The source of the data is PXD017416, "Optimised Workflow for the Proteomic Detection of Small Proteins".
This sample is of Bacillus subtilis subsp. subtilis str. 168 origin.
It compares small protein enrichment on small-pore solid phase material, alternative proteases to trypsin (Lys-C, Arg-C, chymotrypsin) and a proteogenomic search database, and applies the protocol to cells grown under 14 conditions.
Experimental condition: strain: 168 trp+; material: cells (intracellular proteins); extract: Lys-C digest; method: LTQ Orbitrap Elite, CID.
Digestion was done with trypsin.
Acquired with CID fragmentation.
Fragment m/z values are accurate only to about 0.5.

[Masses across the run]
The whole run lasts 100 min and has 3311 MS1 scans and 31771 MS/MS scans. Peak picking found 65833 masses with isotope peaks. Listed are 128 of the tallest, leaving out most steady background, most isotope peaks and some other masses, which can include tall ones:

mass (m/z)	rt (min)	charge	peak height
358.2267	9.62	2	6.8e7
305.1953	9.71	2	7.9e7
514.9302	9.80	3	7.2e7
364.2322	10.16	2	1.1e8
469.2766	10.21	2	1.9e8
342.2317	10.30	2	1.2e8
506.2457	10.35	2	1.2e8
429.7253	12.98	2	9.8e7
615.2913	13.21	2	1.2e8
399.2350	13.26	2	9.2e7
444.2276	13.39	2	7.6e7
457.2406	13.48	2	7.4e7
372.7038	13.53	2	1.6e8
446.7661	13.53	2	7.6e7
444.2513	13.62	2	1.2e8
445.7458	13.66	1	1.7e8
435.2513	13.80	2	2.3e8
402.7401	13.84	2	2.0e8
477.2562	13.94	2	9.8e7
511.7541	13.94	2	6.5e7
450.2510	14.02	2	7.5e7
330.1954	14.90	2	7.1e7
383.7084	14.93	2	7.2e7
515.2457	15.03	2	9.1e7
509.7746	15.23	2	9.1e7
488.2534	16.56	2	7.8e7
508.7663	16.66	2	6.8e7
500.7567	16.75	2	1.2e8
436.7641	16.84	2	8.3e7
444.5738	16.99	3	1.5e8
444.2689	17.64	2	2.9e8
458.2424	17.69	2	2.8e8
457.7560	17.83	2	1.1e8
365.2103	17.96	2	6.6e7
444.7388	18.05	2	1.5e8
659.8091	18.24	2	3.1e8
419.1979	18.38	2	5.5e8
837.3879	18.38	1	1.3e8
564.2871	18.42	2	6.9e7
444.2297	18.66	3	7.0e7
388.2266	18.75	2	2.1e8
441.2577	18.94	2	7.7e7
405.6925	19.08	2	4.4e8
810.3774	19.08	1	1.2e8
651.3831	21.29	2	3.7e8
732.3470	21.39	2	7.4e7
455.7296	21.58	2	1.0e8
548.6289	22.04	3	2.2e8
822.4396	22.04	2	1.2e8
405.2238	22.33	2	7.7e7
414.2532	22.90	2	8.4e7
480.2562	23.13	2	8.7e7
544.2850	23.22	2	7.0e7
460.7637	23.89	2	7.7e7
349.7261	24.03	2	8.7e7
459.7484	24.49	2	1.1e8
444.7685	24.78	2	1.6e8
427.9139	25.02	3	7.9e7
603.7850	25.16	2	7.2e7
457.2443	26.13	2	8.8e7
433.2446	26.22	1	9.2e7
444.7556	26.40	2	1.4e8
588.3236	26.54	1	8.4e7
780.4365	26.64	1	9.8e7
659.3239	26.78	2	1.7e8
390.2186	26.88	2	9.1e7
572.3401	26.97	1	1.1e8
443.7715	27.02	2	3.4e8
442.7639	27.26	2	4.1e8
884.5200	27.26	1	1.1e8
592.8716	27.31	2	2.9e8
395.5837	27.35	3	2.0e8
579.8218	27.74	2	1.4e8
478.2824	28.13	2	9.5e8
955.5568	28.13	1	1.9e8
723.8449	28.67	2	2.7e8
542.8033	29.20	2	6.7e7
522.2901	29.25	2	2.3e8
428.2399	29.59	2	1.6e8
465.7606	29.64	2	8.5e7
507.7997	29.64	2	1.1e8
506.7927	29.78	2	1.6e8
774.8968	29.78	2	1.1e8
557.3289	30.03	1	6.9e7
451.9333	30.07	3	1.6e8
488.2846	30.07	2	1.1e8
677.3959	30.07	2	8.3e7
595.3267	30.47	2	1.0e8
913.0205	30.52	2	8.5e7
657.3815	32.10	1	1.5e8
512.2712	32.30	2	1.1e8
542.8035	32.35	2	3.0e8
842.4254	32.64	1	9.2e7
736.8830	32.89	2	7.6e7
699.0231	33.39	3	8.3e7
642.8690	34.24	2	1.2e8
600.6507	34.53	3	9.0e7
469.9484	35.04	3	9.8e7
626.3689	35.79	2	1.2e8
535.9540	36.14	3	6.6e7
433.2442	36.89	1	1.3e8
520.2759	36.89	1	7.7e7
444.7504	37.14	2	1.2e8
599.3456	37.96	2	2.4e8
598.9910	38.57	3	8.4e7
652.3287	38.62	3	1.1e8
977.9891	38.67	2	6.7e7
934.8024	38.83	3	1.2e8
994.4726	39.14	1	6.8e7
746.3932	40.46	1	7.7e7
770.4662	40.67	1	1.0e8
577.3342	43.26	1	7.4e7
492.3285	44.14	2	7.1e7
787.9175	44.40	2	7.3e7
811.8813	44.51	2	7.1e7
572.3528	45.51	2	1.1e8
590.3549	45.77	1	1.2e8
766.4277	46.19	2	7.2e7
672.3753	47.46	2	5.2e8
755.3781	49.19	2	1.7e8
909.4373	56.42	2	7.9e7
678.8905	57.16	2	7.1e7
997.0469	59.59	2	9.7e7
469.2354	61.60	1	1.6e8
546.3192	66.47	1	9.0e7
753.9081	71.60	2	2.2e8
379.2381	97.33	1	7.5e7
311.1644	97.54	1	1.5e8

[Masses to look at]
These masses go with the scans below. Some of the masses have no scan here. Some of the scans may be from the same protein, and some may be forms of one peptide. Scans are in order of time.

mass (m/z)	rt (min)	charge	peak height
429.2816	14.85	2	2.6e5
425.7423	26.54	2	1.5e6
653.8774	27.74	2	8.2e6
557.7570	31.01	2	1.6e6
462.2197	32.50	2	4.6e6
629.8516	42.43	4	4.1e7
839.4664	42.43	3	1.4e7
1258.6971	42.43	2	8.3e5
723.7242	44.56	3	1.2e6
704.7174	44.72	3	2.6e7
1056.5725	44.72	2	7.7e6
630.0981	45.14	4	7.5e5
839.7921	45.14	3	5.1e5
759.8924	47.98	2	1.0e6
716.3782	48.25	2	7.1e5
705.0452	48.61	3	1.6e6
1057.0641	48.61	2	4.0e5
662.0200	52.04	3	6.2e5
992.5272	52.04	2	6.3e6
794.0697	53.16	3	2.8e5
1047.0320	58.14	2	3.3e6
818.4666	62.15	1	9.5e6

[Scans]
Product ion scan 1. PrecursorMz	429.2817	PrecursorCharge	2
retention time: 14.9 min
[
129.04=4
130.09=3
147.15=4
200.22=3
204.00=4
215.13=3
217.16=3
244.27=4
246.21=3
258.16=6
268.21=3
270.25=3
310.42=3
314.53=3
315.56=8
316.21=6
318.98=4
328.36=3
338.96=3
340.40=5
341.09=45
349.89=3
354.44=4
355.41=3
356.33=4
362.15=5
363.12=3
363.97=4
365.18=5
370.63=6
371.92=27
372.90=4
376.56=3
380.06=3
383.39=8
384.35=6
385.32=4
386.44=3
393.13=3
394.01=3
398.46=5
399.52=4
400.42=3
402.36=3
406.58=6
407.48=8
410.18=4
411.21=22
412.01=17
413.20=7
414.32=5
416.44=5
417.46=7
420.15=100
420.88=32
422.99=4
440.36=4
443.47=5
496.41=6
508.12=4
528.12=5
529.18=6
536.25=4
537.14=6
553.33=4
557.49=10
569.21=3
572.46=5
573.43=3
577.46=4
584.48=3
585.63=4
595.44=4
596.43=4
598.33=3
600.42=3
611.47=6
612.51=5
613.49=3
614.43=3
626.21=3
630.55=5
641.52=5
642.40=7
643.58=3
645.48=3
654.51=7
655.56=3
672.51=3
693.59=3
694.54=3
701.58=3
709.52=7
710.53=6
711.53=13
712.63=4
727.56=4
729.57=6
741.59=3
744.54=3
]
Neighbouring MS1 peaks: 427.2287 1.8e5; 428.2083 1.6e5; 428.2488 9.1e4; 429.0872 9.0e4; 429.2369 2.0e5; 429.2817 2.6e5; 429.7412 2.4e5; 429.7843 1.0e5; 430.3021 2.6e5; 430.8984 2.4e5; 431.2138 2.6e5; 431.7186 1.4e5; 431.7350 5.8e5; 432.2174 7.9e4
ID: RLLLGTGK
Reliability: firm, 99%
Source protein: Thiazole synthase (thiG, O31618)
Assigned peaks:
m/z 147.15: y1
m/z 270.25: b2
m/z 383.39: b3
m/z 496.41: b4
m/z 654.51: b6
m/z 711.53: b7
m/z 420.15: precursor-18(2+)
m/z 655.56: b6+i
m/z 712.63: b7+i

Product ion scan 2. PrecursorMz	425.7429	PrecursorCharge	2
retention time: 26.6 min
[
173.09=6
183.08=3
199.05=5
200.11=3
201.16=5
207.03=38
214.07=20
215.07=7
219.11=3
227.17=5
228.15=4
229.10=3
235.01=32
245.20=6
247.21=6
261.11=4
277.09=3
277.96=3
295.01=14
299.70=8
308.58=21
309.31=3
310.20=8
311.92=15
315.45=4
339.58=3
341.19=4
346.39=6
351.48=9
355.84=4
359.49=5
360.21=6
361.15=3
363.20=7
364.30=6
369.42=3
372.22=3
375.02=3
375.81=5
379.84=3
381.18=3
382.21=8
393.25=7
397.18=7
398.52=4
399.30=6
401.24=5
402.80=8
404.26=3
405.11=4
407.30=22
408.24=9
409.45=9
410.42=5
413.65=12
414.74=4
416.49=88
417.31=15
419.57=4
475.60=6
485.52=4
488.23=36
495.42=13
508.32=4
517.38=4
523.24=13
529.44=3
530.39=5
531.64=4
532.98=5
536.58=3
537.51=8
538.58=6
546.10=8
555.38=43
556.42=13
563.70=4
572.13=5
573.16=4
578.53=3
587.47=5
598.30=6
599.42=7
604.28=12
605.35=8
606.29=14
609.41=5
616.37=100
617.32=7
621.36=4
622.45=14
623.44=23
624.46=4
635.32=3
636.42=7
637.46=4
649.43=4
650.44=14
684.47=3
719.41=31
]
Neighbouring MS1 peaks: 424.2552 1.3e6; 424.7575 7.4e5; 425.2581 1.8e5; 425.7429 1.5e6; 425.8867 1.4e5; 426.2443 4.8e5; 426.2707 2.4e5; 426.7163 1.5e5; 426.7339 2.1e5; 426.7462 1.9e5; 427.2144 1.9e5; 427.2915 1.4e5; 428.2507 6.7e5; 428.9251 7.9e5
ID: SFQSRLL
Reliability: firm, 99%
Source protein: Thiazole synthase (thiG, O31618)
Assigned peaks:
m/z 245.20: y2
m/z 401.24: y3
m/z 488.23: y4
m/z 616.37: y5
m/z 235.01: b2
m/z 363.20: b3
m/z 606.29: b5
m/z 719.41: b6
m/z 227.17: y2-18
m/z 207.03: a2
m/z 416.49: precursor-18(2+)
m/z 617.32: y5+i

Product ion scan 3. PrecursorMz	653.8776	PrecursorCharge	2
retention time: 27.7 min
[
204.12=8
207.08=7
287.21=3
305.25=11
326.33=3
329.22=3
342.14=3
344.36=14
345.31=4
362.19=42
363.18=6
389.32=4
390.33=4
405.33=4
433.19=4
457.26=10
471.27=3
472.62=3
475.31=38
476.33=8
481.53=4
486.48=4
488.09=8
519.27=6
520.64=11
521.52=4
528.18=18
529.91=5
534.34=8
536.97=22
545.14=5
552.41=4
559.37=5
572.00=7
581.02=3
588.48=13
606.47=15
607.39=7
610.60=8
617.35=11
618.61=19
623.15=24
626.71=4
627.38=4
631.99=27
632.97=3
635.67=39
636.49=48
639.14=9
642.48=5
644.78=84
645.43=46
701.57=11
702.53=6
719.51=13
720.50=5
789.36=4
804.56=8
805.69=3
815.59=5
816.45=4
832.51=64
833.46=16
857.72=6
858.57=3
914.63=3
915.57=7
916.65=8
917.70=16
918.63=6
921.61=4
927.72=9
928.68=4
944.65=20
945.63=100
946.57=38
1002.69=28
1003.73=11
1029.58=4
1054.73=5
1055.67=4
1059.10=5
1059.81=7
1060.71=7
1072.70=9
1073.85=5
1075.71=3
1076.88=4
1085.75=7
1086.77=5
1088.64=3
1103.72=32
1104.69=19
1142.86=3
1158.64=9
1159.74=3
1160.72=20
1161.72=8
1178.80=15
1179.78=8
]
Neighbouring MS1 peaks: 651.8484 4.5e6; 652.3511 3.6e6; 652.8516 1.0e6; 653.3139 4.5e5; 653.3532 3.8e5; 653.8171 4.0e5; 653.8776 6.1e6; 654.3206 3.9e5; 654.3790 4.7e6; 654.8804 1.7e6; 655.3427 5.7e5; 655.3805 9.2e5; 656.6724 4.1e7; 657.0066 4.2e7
Relative to scan 1, the neutral mass is about 449.19 Da heavier. Shifted by that mass: that scan's b2 to 719.51 (b6 here), b3 to 832.51 (b7 here), b4 to 945.63 (b8 here), b6 to 1103.72 (b10 here), b7 to 1160.72 (b11 here).
ID: SFQSRLLLGTGK
Reliability: firm, 99%
Source protein: Thiazole synthase (thiG, O31618)
Assigned peaks:
m/z 204.12: y2
m/z 305.25: y3
m/z 362.19: y4
m/z 475.31: y5
m/z 588.48: y6
m/z 701.57: y7
m/z 857.72: y8
m/z 944.65: y9
m/z 1072.70: y10
m/z 536.97: y10(2+)
m/z 610.60: y11(2+)
m/z 606.47: b5
m/z 719.51: b6
m/z 832.51: b7
m/z 945.63: b8
m/z 1002.69: b9
m/z 1103.72: b10
m/z 1160.72: b11
m/z 287.21: y3-18
m/z 344.36: y4-18
m/z 457.26: y5-18
m/z 1054.73: y10-18
m/z 433.19: b4-17
m/z 815.59: b7-17
m/z 1085.75: b10-18
m/z 804.56: a7
m/z 1075.71: a10
m/z 927.72: y9-17 or b8-18
m/z 644.78: precursor-18(2+)
m/z 476.33: y5+i
m/z 607.39: b5+i
m/z 720.50: b6+i
m/z 833.46: b7+i
m/z 858.57: y8+i
m/z 946.57: b8+i
m/z 1003.73: b9+i
m/z 1073.85: y10+i
m/z 1104.69: b10+i
m/z 1161.72: b11+i

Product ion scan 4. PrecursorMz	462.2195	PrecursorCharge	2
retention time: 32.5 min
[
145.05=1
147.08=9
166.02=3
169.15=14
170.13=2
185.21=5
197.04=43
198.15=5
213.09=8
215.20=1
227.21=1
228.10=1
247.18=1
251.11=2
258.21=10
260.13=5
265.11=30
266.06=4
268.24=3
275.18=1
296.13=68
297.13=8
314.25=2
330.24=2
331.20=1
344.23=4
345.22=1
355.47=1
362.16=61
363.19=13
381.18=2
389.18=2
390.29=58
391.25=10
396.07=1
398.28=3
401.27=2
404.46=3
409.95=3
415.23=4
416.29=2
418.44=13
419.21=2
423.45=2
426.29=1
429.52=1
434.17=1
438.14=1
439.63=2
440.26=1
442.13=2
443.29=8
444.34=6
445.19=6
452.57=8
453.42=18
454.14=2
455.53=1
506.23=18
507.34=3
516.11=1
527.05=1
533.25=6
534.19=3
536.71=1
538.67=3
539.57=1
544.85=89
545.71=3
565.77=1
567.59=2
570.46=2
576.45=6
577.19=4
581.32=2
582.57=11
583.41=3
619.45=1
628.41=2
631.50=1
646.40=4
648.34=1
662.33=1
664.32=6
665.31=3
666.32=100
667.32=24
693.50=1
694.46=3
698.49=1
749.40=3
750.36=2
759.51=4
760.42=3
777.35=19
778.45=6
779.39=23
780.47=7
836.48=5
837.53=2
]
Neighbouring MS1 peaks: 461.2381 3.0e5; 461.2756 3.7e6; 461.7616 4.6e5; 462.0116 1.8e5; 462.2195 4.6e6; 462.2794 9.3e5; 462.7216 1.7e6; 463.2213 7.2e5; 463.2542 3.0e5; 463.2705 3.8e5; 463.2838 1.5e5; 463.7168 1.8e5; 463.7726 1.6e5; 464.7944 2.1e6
ID: SGLC(cam)DMIK
Reliability: firm, 99%
Source protein: Thiazole synthase (thiG, O31618)
Assigned peaks:
m/z 147.08: y1
m/z 260.13: y2
m/z 391.25: y3
m/z 506.23: y4
m/z 666.32: y5
m/z 779.39: y6
m/z 390.29: y6(2+)
m/z 836.48: y7
m/z 258.21: b3
m/z 533.25: b5
m/z 664.32: b6
m/z 777.35: b7
m/z 749.40: a7
m/z 453.42: precursor-18(2+)
m/z 507.34: y4+i
m/z 534.19: b5+i
m/z 665.31: b6+i
m/z 667.32: y5+i
m/z 778.45: b7+i
m/z 780.47: y6+i
m/z 837.53: y7+i

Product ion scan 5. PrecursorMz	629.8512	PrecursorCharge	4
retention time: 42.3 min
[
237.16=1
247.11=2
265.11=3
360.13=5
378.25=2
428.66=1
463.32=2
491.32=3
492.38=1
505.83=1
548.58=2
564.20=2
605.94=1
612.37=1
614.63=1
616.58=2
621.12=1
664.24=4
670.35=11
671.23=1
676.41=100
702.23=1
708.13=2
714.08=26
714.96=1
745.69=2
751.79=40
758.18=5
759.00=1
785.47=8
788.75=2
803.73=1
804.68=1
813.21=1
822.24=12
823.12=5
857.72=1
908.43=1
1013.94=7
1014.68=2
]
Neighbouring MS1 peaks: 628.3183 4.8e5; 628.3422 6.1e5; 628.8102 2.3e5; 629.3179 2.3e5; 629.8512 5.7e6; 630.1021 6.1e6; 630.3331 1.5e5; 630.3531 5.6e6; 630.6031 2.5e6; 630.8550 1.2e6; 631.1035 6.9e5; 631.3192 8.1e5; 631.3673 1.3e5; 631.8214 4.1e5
ID: YTLLPNTAGASTAEEAVRIARLAK
Reliability: firm, 99%
Source protein: Thiazole synthase (thiG, O31618)
Assigned peaks:
m/z 664.24: y12(2+)
m/z 758.18: y14(2+)
m/z 822.24: y16(2+)
m/z 1013.94: y20(2+)
m/z 676.41: y20(3+)
m/z 714.08: y21(3+)
m/z 265.11: b2
m/z 378.25: b3
m/z 491.32: b4
m/z 670.35: y20-18(3+)
m/z 360.13: b3-18
m/z 463.32: a4
m/z 751.79: y22(3+) or b15-18(2+)
m/z 785.47: b7-18 or y23(3+)

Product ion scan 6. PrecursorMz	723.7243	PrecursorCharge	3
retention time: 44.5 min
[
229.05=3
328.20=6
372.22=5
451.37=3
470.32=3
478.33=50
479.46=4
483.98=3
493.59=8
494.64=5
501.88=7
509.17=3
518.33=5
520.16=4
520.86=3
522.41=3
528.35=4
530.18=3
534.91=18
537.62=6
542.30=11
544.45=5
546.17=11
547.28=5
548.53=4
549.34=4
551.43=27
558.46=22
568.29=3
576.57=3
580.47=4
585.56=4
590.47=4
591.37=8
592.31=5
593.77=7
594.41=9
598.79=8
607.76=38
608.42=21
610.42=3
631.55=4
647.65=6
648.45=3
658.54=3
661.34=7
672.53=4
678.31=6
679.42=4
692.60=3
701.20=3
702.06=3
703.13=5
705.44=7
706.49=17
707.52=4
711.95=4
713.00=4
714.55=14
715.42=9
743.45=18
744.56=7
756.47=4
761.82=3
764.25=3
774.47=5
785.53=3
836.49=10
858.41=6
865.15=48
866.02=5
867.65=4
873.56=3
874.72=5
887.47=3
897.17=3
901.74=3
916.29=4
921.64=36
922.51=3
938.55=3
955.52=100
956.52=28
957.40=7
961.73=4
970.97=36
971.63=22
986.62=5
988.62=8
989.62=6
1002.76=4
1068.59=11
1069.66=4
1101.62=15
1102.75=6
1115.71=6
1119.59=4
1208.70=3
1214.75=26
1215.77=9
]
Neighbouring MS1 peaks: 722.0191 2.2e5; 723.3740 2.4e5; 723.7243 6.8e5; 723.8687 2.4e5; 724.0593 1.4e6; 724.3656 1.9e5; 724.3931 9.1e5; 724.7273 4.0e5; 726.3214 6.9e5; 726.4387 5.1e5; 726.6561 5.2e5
ID: VEVIGC(cam)SRSLLPDPVE(cam)TLK
Reliability: fair, 70%
Source protein: Thiazole synthase (thiG, O31618), if the peptide is right
Assigned peaks:
m/z 743.45: y6
m/z 858.41: y7
m/z 955.52: y8
m/z 478.33: y8(2+)
m/z 1068.59: y9
m/z 534.91: y9(2+)
m/z 591.37: y10(2+)
m/z 713.00: y12(2+)
m/z 756.47: y13(2+)
m/z 836.49: y14(2+)
m/z 865.15: y15(2+)
m/z 921.64: y16(2+)
m/z 970.97: y17(2+)
m/z 229.05: b2
m/z 328.20: b3
m/z 988.62: b9
m/z 1101.62: b10
m/z 551.43: b10(2+)
m/z 1214.75: b11
m/z 607.76: b11(2+)
m/z 938.55: y8-17
m/z 542.30: b10-18(2+)
m/z 598.79: b11-18(2+)
m/z 744.56: y6+i
m/z 956.52: y8+i
m/z 989.62: b9+i
m/z 1069.66: y9+i
m/z 1102.75: b10+i
m/z 1215.77: b11+i

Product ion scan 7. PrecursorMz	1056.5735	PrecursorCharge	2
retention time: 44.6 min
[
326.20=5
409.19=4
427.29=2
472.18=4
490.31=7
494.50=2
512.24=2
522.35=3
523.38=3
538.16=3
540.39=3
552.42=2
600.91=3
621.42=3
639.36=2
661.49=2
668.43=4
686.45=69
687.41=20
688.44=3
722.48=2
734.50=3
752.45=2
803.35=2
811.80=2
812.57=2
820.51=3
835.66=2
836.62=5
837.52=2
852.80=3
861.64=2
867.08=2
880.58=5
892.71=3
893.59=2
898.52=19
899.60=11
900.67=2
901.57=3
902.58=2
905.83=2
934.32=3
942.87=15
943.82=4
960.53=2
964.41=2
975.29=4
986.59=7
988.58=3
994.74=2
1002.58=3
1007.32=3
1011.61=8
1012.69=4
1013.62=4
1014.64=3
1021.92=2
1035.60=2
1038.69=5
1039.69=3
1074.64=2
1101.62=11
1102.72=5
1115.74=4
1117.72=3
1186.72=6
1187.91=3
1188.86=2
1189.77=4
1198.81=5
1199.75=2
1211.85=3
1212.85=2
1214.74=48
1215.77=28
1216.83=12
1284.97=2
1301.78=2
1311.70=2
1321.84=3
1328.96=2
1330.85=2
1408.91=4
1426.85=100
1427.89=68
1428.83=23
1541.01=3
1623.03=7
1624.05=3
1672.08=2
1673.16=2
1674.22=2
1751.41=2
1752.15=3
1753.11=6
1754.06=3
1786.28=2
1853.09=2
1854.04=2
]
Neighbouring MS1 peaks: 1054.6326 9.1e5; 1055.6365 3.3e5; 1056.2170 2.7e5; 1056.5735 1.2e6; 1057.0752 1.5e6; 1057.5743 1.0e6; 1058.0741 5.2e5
ID: VEVIGC(cam)SRSLLPDPVETLK
Reliability: firm, 99%
Source protein: Thiazole synthase (thiG, O31618)
Assigned peaks:
m/z 490.31: y4
m/z 686.45: y6
m/z 898.52: y8
m/z 1011.61: y9
m/z 1211.85: y11
m/z 836.62: y15(2+)
m/z 942.87: y17(2+)
m/z 901.57: b8
m/z 988.58: b9
m/z 1101.62: b10
m/z 1214.74: b11
m/z 1311.70: b12
m/z 1426.85: b13
m/z 1623.03: b15
m/z 1853.09: b17
m/z 668.43: y6-18
m/z 880.58: y8-18
m/z 1408.91: b13-18
m/z 1186.72: a11
m/z 687.41: y6+i
m/z 899.60: y8+i
m/z 902.58: b8+i
m/z 1012.69: y9+i
m/z 1102.72: b10+i
m/z 1212.85: y11+i
m/z 1215.77: b11+i
m/z 1427.89: b13+i
m/z 1624.05: b15+i
m/z 1854.04: b17+i

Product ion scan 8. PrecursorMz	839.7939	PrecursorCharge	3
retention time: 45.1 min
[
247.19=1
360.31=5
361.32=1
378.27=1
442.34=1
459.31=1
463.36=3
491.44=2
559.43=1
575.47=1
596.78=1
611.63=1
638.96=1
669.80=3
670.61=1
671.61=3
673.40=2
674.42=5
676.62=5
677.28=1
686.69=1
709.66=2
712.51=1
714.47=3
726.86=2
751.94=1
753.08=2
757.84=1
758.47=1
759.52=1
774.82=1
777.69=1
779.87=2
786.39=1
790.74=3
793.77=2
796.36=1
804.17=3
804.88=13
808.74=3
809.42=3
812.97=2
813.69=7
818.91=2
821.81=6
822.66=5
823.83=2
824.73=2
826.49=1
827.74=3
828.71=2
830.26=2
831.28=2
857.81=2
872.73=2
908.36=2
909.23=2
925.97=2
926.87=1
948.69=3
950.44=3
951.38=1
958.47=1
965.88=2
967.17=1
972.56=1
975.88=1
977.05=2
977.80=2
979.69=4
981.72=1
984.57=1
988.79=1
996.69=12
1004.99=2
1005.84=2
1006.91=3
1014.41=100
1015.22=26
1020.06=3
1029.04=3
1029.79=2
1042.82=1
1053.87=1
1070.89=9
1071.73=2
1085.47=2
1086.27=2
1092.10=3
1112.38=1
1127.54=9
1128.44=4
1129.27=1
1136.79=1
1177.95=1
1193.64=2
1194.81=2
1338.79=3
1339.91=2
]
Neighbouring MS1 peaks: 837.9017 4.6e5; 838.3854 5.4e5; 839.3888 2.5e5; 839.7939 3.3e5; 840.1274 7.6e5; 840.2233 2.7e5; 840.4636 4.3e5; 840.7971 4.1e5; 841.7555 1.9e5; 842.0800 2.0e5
ID: YTLLPNTAGASTAEEAVRIAR(cit)LAK
Reliability: speculative, 30%
Other contenders: YTLLPN(deam)TAGASTAEEAVRIARLAK - speculative, 30%; YTLLPNTAGASTAEEAVR(cit)IARLAK - speculative, 10%
Source protein: Thiazole synthase (thiG, O31618), if the peptide is right
Assigned peaks (best match):
m/z 908.36: y18(2+)
m/z 1014.41: y20(2+)
m/z 1070.89: y21(2+)
m/z 360.31: b3-18
m/z 674.42: a6
m/z 1127.54: y10 or y22(2+)
m/z 361.32: b3-18+i

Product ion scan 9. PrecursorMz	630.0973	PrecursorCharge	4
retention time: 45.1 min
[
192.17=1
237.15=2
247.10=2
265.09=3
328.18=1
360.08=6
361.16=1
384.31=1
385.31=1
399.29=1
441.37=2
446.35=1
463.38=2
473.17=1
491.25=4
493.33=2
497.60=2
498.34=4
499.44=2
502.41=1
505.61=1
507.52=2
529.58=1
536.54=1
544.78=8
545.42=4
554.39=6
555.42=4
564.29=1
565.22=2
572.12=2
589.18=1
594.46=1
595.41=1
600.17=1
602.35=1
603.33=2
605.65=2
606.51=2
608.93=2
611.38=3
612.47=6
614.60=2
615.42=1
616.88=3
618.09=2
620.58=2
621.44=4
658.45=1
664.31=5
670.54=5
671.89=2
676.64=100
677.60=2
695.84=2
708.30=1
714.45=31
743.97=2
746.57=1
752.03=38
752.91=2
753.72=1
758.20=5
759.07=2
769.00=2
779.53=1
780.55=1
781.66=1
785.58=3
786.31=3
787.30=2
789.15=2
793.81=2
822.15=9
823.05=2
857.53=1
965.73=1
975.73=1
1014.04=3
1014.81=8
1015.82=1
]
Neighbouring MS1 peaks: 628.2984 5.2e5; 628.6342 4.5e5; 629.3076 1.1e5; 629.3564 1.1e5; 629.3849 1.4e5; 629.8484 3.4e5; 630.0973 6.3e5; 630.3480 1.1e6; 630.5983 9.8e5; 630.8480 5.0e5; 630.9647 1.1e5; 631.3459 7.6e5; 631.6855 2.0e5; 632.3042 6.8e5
Compared with scan 5, this peptide measures about 0.98 Da heavier. The peaks in common include that scan's b2, b4, y14(2+), y16(2+), y20(2+) and y20(3+).
ID: YTLLPN(deam)TAGASTAEEAVRIARLAK
Reliability: tentative, 60%
Other contenders: YTLLPNTAGASTAEEAVRIAR(cit)LAK - speculative, 10%; YTLLPNTAGASTAEEAVR(cit)IARLAK - speculative, 10%
Source protein: Thiazole synthase (thiG, O31618), if the peptide is right
Assigned peaks (best match):
m/z 714.45: y13(2+)
m/z 758.20: y14(2+)
m/z 822.15: y16(2+)
m/z 1014.04: y20(2+)
m/z 676.64: y20(3+)
m/z 265.09: b2
m/z 491.25: b4
m/z 786.31: b7-18
m/z 752.03: y22(3+) or b15-18(2+)

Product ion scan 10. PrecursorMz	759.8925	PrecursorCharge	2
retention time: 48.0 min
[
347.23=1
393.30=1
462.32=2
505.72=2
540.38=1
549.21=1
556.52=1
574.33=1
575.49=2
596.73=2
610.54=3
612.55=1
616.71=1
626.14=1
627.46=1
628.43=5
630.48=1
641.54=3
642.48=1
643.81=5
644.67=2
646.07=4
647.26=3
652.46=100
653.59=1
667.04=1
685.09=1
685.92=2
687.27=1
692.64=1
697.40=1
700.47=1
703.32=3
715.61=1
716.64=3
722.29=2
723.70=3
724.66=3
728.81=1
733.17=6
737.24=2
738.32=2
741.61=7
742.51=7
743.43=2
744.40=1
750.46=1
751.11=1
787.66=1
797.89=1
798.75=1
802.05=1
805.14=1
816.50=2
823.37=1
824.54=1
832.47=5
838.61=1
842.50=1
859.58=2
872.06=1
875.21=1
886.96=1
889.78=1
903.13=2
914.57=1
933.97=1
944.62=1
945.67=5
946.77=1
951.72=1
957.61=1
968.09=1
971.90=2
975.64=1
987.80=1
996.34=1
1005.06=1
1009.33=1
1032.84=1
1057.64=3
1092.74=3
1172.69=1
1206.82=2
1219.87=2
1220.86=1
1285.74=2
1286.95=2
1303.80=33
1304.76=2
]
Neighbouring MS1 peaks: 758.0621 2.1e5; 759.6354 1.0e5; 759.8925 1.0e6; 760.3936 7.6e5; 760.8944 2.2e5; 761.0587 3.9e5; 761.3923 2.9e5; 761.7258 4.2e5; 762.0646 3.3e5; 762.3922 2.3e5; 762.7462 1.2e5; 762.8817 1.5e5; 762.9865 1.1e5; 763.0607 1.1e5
ID: SQPNFLEQLDLSK
Reliability: firm, 99%
Source protein: Thiazole synthase (thiG, O31618)
Assigned peaks:
m/z 462.32: y4
m/z 832.47: y7
m/z 945.67: y8
m/z 1092.74: y9
m/z 1303.80: y11
m/z 652.46: y11(2+)
m/z 716.64: y12(2+)
m/z 816.50: b7
m/z 1057.64: b9
m/z 946.77: y8+i
m/z 1304.76: y11+i

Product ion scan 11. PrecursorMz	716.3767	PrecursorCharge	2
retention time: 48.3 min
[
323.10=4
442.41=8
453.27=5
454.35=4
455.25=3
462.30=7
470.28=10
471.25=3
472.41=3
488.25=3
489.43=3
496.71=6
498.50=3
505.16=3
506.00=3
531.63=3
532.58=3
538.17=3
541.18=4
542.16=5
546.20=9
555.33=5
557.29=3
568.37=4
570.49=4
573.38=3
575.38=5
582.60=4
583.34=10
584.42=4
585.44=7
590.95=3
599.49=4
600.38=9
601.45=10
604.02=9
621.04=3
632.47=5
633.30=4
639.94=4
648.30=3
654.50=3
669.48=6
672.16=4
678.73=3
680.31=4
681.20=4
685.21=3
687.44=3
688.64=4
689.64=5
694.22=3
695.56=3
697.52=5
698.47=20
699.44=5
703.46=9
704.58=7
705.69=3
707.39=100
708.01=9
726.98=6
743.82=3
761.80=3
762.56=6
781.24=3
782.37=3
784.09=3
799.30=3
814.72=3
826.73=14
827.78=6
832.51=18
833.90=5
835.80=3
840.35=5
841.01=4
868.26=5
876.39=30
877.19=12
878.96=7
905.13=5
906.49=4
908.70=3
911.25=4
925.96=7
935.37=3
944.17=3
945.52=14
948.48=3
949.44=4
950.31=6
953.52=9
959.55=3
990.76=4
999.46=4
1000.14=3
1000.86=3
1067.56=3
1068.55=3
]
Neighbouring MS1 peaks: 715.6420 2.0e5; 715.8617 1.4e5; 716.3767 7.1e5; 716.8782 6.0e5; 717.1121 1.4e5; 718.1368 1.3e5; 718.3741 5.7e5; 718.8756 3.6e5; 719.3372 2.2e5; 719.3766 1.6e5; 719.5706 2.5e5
Against scan 10, this peptide measures about 87.03 Da lighter. Shared peaks include that scan's y4, y7 and y8.
ID: QPNFLEQLDLSK
Reliability: firm, 99%
Source protein: Thiazole synthase (thiG, O31618)
Assigned peaks:
m/z 462.30: y4
m/z 575.38: y5
m/z 703.46: y6
m/z 832.51: y7
m/z 945.52: y8
m/z 604.02: y10(2+)
m/z 600.38: b5
m/z 323.10: b3-17
m/z 470.28: b4-17
m/z 583.34: b5-17
m/z 953.52: b8-17
m/z 1067.56: b9-18
m/z 1068.55: b9-17
m/z 707.39: precursor-18(2+)
m/z 471.25: b4-17+i
m/z 584.42: b5-17+i

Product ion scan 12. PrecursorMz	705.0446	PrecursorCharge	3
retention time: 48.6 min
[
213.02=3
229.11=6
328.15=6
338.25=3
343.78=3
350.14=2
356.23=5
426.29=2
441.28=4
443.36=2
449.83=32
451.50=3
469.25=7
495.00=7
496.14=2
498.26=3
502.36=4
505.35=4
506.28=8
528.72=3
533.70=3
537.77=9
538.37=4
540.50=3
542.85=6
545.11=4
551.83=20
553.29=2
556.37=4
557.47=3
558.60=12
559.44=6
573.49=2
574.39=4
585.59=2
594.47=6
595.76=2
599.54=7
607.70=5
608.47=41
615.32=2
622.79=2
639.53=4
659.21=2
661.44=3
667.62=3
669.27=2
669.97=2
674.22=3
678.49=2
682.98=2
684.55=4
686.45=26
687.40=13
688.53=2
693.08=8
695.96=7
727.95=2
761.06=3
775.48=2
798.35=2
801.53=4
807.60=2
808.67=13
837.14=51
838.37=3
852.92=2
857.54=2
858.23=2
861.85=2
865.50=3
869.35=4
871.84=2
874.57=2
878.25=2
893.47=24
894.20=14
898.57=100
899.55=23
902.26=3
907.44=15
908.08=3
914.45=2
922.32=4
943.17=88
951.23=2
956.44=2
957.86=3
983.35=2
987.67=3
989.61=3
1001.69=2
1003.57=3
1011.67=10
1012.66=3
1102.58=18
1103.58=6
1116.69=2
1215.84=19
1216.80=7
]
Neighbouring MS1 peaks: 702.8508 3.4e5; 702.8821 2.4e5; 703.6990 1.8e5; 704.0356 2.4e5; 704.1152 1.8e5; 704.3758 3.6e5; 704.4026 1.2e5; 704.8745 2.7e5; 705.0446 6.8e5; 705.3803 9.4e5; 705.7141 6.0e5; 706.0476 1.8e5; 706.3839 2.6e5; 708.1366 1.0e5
ID: unidentified

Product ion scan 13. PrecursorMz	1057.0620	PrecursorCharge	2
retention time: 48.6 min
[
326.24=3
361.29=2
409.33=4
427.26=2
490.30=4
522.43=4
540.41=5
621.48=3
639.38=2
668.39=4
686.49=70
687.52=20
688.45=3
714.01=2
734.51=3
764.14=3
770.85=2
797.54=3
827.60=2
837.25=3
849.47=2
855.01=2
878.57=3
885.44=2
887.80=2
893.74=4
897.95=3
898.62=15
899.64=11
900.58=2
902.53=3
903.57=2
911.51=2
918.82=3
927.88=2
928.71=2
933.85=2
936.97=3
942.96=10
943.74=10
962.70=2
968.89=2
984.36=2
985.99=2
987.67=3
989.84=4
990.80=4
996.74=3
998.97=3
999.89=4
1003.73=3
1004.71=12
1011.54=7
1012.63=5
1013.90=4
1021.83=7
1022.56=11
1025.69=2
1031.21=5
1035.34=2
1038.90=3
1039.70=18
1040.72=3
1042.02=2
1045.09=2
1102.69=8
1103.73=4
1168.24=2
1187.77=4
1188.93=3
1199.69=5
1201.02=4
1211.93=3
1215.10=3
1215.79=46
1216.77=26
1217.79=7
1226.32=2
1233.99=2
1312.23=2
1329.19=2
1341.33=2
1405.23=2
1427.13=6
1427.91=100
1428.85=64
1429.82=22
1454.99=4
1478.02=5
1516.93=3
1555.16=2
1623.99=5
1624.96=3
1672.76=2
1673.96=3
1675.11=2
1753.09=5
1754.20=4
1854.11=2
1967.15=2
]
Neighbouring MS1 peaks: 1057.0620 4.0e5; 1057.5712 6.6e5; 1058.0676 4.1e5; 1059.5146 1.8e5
ID: unknown

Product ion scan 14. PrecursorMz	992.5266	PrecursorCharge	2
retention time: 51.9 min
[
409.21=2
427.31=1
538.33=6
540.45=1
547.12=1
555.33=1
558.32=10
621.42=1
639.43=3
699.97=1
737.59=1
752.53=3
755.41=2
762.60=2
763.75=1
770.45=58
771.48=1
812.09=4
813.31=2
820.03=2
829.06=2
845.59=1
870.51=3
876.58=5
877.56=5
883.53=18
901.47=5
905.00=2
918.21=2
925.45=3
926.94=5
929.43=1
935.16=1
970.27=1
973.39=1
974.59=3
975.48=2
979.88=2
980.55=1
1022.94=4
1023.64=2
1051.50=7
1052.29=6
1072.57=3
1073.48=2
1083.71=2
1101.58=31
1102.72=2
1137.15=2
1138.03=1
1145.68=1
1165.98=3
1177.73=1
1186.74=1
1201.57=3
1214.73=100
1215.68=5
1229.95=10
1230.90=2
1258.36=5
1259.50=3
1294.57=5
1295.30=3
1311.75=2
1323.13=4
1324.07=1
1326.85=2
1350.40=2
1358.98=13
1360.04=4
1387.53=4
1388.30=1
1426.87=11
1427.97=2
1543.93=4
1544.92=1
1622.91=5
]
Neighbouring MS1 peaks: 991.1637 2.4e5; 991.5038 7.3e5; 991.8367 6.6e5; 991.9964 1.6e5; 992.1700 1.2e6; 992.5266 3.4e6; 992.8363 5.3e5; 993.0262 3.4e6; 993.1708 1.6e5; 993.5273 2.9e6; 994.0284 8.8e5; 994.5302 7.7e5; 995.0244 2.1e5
Against scan 7, this peptide measures about 128.09 Da lighter. Shared peaks include that scan's b8, b10, b11, b12, b13 and b15. Moved by the same mass: that scan's y6 to 558.32 (y5 here), y8 to 770.45 (y7 here).
ID: VEVIGC(cam)SRSLLPDPVETL
Reliability: firm, 99%
Source protein: Thiazole synthase (thiG, O31618)
Assigned peaks:
m/z 558.32: y5
m/z 770.45: y7
m/z 1543.93: y14
m/z 901.47: b8
m/z 1101.58: b10
m/z 1214.73: b11
m/z 1311.75: b12
m/z 1426.87: b13
m/z 1622.91: b15
m/z 752.53: y7-18
m/z 883.53: y8 or b8-18
m/z 771.48: y7+i
m/z 1102.72: b10+i
m/z 1215.68: b11+i
m/z 1427.97: b13+i
m/z 1544.92: y14+i

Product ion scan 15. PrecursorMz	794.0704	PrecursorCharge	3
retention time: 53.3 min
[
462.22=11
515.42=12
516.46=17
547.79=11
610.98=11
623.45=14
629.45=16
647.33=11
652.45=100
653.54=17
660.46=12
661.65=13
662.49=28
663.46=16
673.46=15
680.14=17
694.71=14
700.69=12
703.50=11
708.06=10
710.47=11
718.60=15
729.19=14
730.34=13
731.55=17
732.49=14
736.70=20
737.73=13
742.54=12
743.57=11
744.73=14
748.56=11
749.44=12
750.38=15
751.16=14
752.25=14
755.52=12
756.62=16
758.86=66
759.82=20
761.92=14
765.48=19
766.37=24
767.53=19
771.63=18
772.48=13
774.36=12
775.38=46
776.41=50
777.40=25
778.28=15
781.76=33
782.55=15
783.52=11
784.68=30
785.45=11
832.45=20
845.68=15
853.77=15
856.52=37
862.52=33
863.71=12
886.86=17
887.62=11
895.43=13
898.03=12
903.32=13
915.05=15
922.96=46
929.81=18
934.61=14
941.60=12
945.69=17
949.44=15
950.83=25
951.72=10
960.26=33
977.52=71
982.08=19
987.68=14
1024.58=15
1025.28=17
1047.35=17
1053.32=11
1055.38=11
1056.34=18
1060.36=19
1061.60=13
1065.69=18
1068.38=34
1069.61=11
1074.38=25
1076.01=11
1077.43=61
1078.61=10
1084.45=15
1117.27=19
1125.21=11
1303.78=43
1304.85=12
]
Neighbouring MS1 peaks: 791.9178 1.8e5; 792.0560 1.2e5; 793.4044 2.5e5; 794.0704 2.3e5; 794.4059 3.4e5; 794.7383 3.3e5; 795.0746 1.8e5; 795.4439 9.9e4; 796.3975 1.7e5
Against scan 10, the neutral mass is about 861.42 Da heavier. Recurring here: that scan's y4, y7, y8, y11 and y11(2+).
ID: RMNIFEASQPNFLEQLDLSK
Reliability: firm, 99%
Source protein: Thiazole synthase (thiG, O31618)
Assigned peaks:
m/z 462.22: y4
m/z 703.50: y6
m/z 832.45: y7
m/z 945.69: y8
m/z 1303.78: y11
m/z 652.45: y11(2+)
m/z 1047.35: y18(2+)
m/z 515.42: b4
m/z 662.49: b5
m/z 862.52: b7
m/z 949.44: b8
m/z 1077.43: b9
m/z 718.60: b12(2+)
m/z 775.38: b13(2+)
m/z 960.26: b16(2+)
m/z 1074.38: b18(2+)
m/z 863.71: b7+i
m/z 1078.61: b9+i
m/z 1304.85: y11+i

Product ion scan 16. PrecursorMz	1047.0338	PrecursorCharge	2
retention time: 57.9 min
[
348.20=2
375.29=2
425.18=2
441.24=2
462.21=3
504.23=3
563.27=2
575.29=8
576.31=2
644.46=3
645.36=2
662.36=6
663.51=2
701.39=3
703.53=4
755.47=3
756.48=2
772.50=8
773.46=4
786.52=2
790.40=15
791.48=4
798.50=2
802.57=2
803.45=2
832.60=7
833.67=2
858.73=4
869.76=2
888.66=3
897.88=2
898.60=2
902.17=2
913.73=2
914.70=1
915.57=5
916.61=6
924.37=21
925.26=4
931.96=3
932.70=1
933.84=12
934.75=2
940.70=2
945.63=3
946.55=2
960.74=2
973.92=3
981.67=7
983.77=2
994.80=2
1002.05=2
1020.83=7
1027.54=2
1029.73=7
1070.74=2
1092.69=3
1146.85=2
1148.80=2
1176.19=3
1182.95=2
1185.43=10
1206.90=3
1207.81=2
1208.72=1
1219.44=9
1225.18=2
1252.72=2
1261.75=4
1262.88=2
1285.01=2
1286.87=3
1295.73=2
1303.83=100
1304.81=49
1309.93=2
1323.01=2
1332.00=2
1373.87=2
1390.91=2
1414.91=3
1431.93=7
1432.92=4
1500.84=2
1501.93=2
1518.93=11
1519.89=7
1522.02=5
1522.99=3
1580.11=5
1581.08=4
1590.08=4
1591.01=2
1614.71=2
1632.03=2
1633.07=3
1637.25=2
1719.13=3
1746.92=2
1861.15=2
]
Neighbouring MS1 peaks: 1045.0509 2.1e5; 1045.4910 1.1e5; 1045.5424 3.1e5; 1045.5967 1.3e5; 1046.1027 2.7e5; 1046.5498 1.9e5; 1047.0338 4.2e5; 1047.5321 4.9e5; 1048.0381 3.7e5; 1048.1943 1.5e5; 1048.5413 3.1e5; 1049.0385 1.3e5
Against scan 15, this peptide measures about 287.14 Da lighter. Shared peaks include that scan's y4, y6, y7, y8 and y11. Shifted by that mass: that scan's b5 to 375.29 (b3 here), b8 to 662.36 (b6 here), b9 to 790.40 (b7 here).
ID: NIFEASQPNFLEQLDLSK
Reliability: firm, 99%
Source protein: Thiazole synthase (thiG, O31618)
Assigned peaks:
m/z 462.21: y4
m/z 703.53: y6
m/z 832.60: y7
m/z 945.63: y8
m/z 1092.69: y9
m/z 1206.90: y10
m/z 1303.83: y11
m/z 1431.93: y12
m/z 1590.08: y14
m/z 933.84: y16(2+)
m/z 375.29: b3
m/z 504.23: b4
m/z 662.36: b6
m/z 790.40: b7
m/z 1261.75: b11
m/z 1390.91: b12
m/z 1746.92: b15
m/z 1286.87: y11-17
m/z 1414.91: y12-17
m/z 644.46: b6-18
m/z 772.50: b7-18
m/z 1518.93: y13 or b13
m/z 663.51: b6+i
m/z 791.48: b7+i
m/z 833.67: y7+i
m/z 1207.81: y10+i
m/z 1262.88: b11+i
m/z 1304.81: y11+i
m/z 1432.92: y12+i
m/z 1591.01: y14+i

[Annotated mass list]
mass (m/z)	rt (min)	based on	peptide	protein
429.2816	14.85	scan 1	RLLLGTGK	thiG
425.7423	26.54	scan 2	SFQSRLL	thiG
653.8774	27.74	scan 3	SFQSRLLLGTGK	thiG
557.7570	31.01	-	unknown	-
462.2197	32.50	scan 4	SGLC(cam)DMIK	thiG
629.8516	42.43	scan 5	YTLLPNTAGASTAEEAVRIARLAK	thiG
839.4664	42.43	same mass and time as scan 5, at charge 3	YTLLPNTAGASTAEEAVRIARLAK	thiG
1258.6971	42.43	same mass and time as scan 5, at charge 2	YTLLPNTAGASTAEEAVRIARLAK	thiG
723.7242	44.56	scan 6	VEVIGC(cam)SRSLLPDPVE(cam)TLK (uncertain)	thiG, if the peptide is right
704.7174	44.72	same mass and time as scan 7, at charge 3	VEVIGC(cam)SRSLLPDPVETLK	thiG
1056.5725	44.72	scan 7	VEVIGC(cam)SRSLLPDPVETLK	thiG
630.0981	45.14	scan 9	YTLLPN(deam)TAGASTAEEAVRIARLAK (uncertain)	thiG, if the peptide is right
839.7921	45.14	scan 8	YTLLPNTAGASTAEEAVRIAR(cit)LAK (only a guess)	thiG, if the peptide is right
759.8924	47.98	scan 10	SQPNFLEQLDLSK	thiG
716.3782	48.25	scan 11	QPNFLEQLDLSK	thiG
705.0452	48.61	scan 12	unknown	-
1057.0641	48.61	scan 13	unknown	-
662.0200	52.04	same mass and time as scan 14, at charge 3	VEVIGC(cam)SRSLLPDPVETL	thiG
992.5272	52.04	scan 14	VEVIGC(cam)SRSLLPDPVETL	thiG
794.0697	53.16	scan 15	RMNIFEASQPNFLEQLDLSK	thiG
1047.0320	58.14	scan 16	NIFEASQPNFLEQLDLSK	thiG
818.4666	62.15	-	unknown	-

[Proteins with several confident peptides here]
- Scans 1, 2, 3, 4, 5, 7, 10, 11, 14, 15 and 16: 11 peptides of Thiazole synthase (thiG, O31618). These scans cover residues 10-21, 46-89 and 91-117 of its 256 residues. Scans 6, 8 and 9 may belong here too.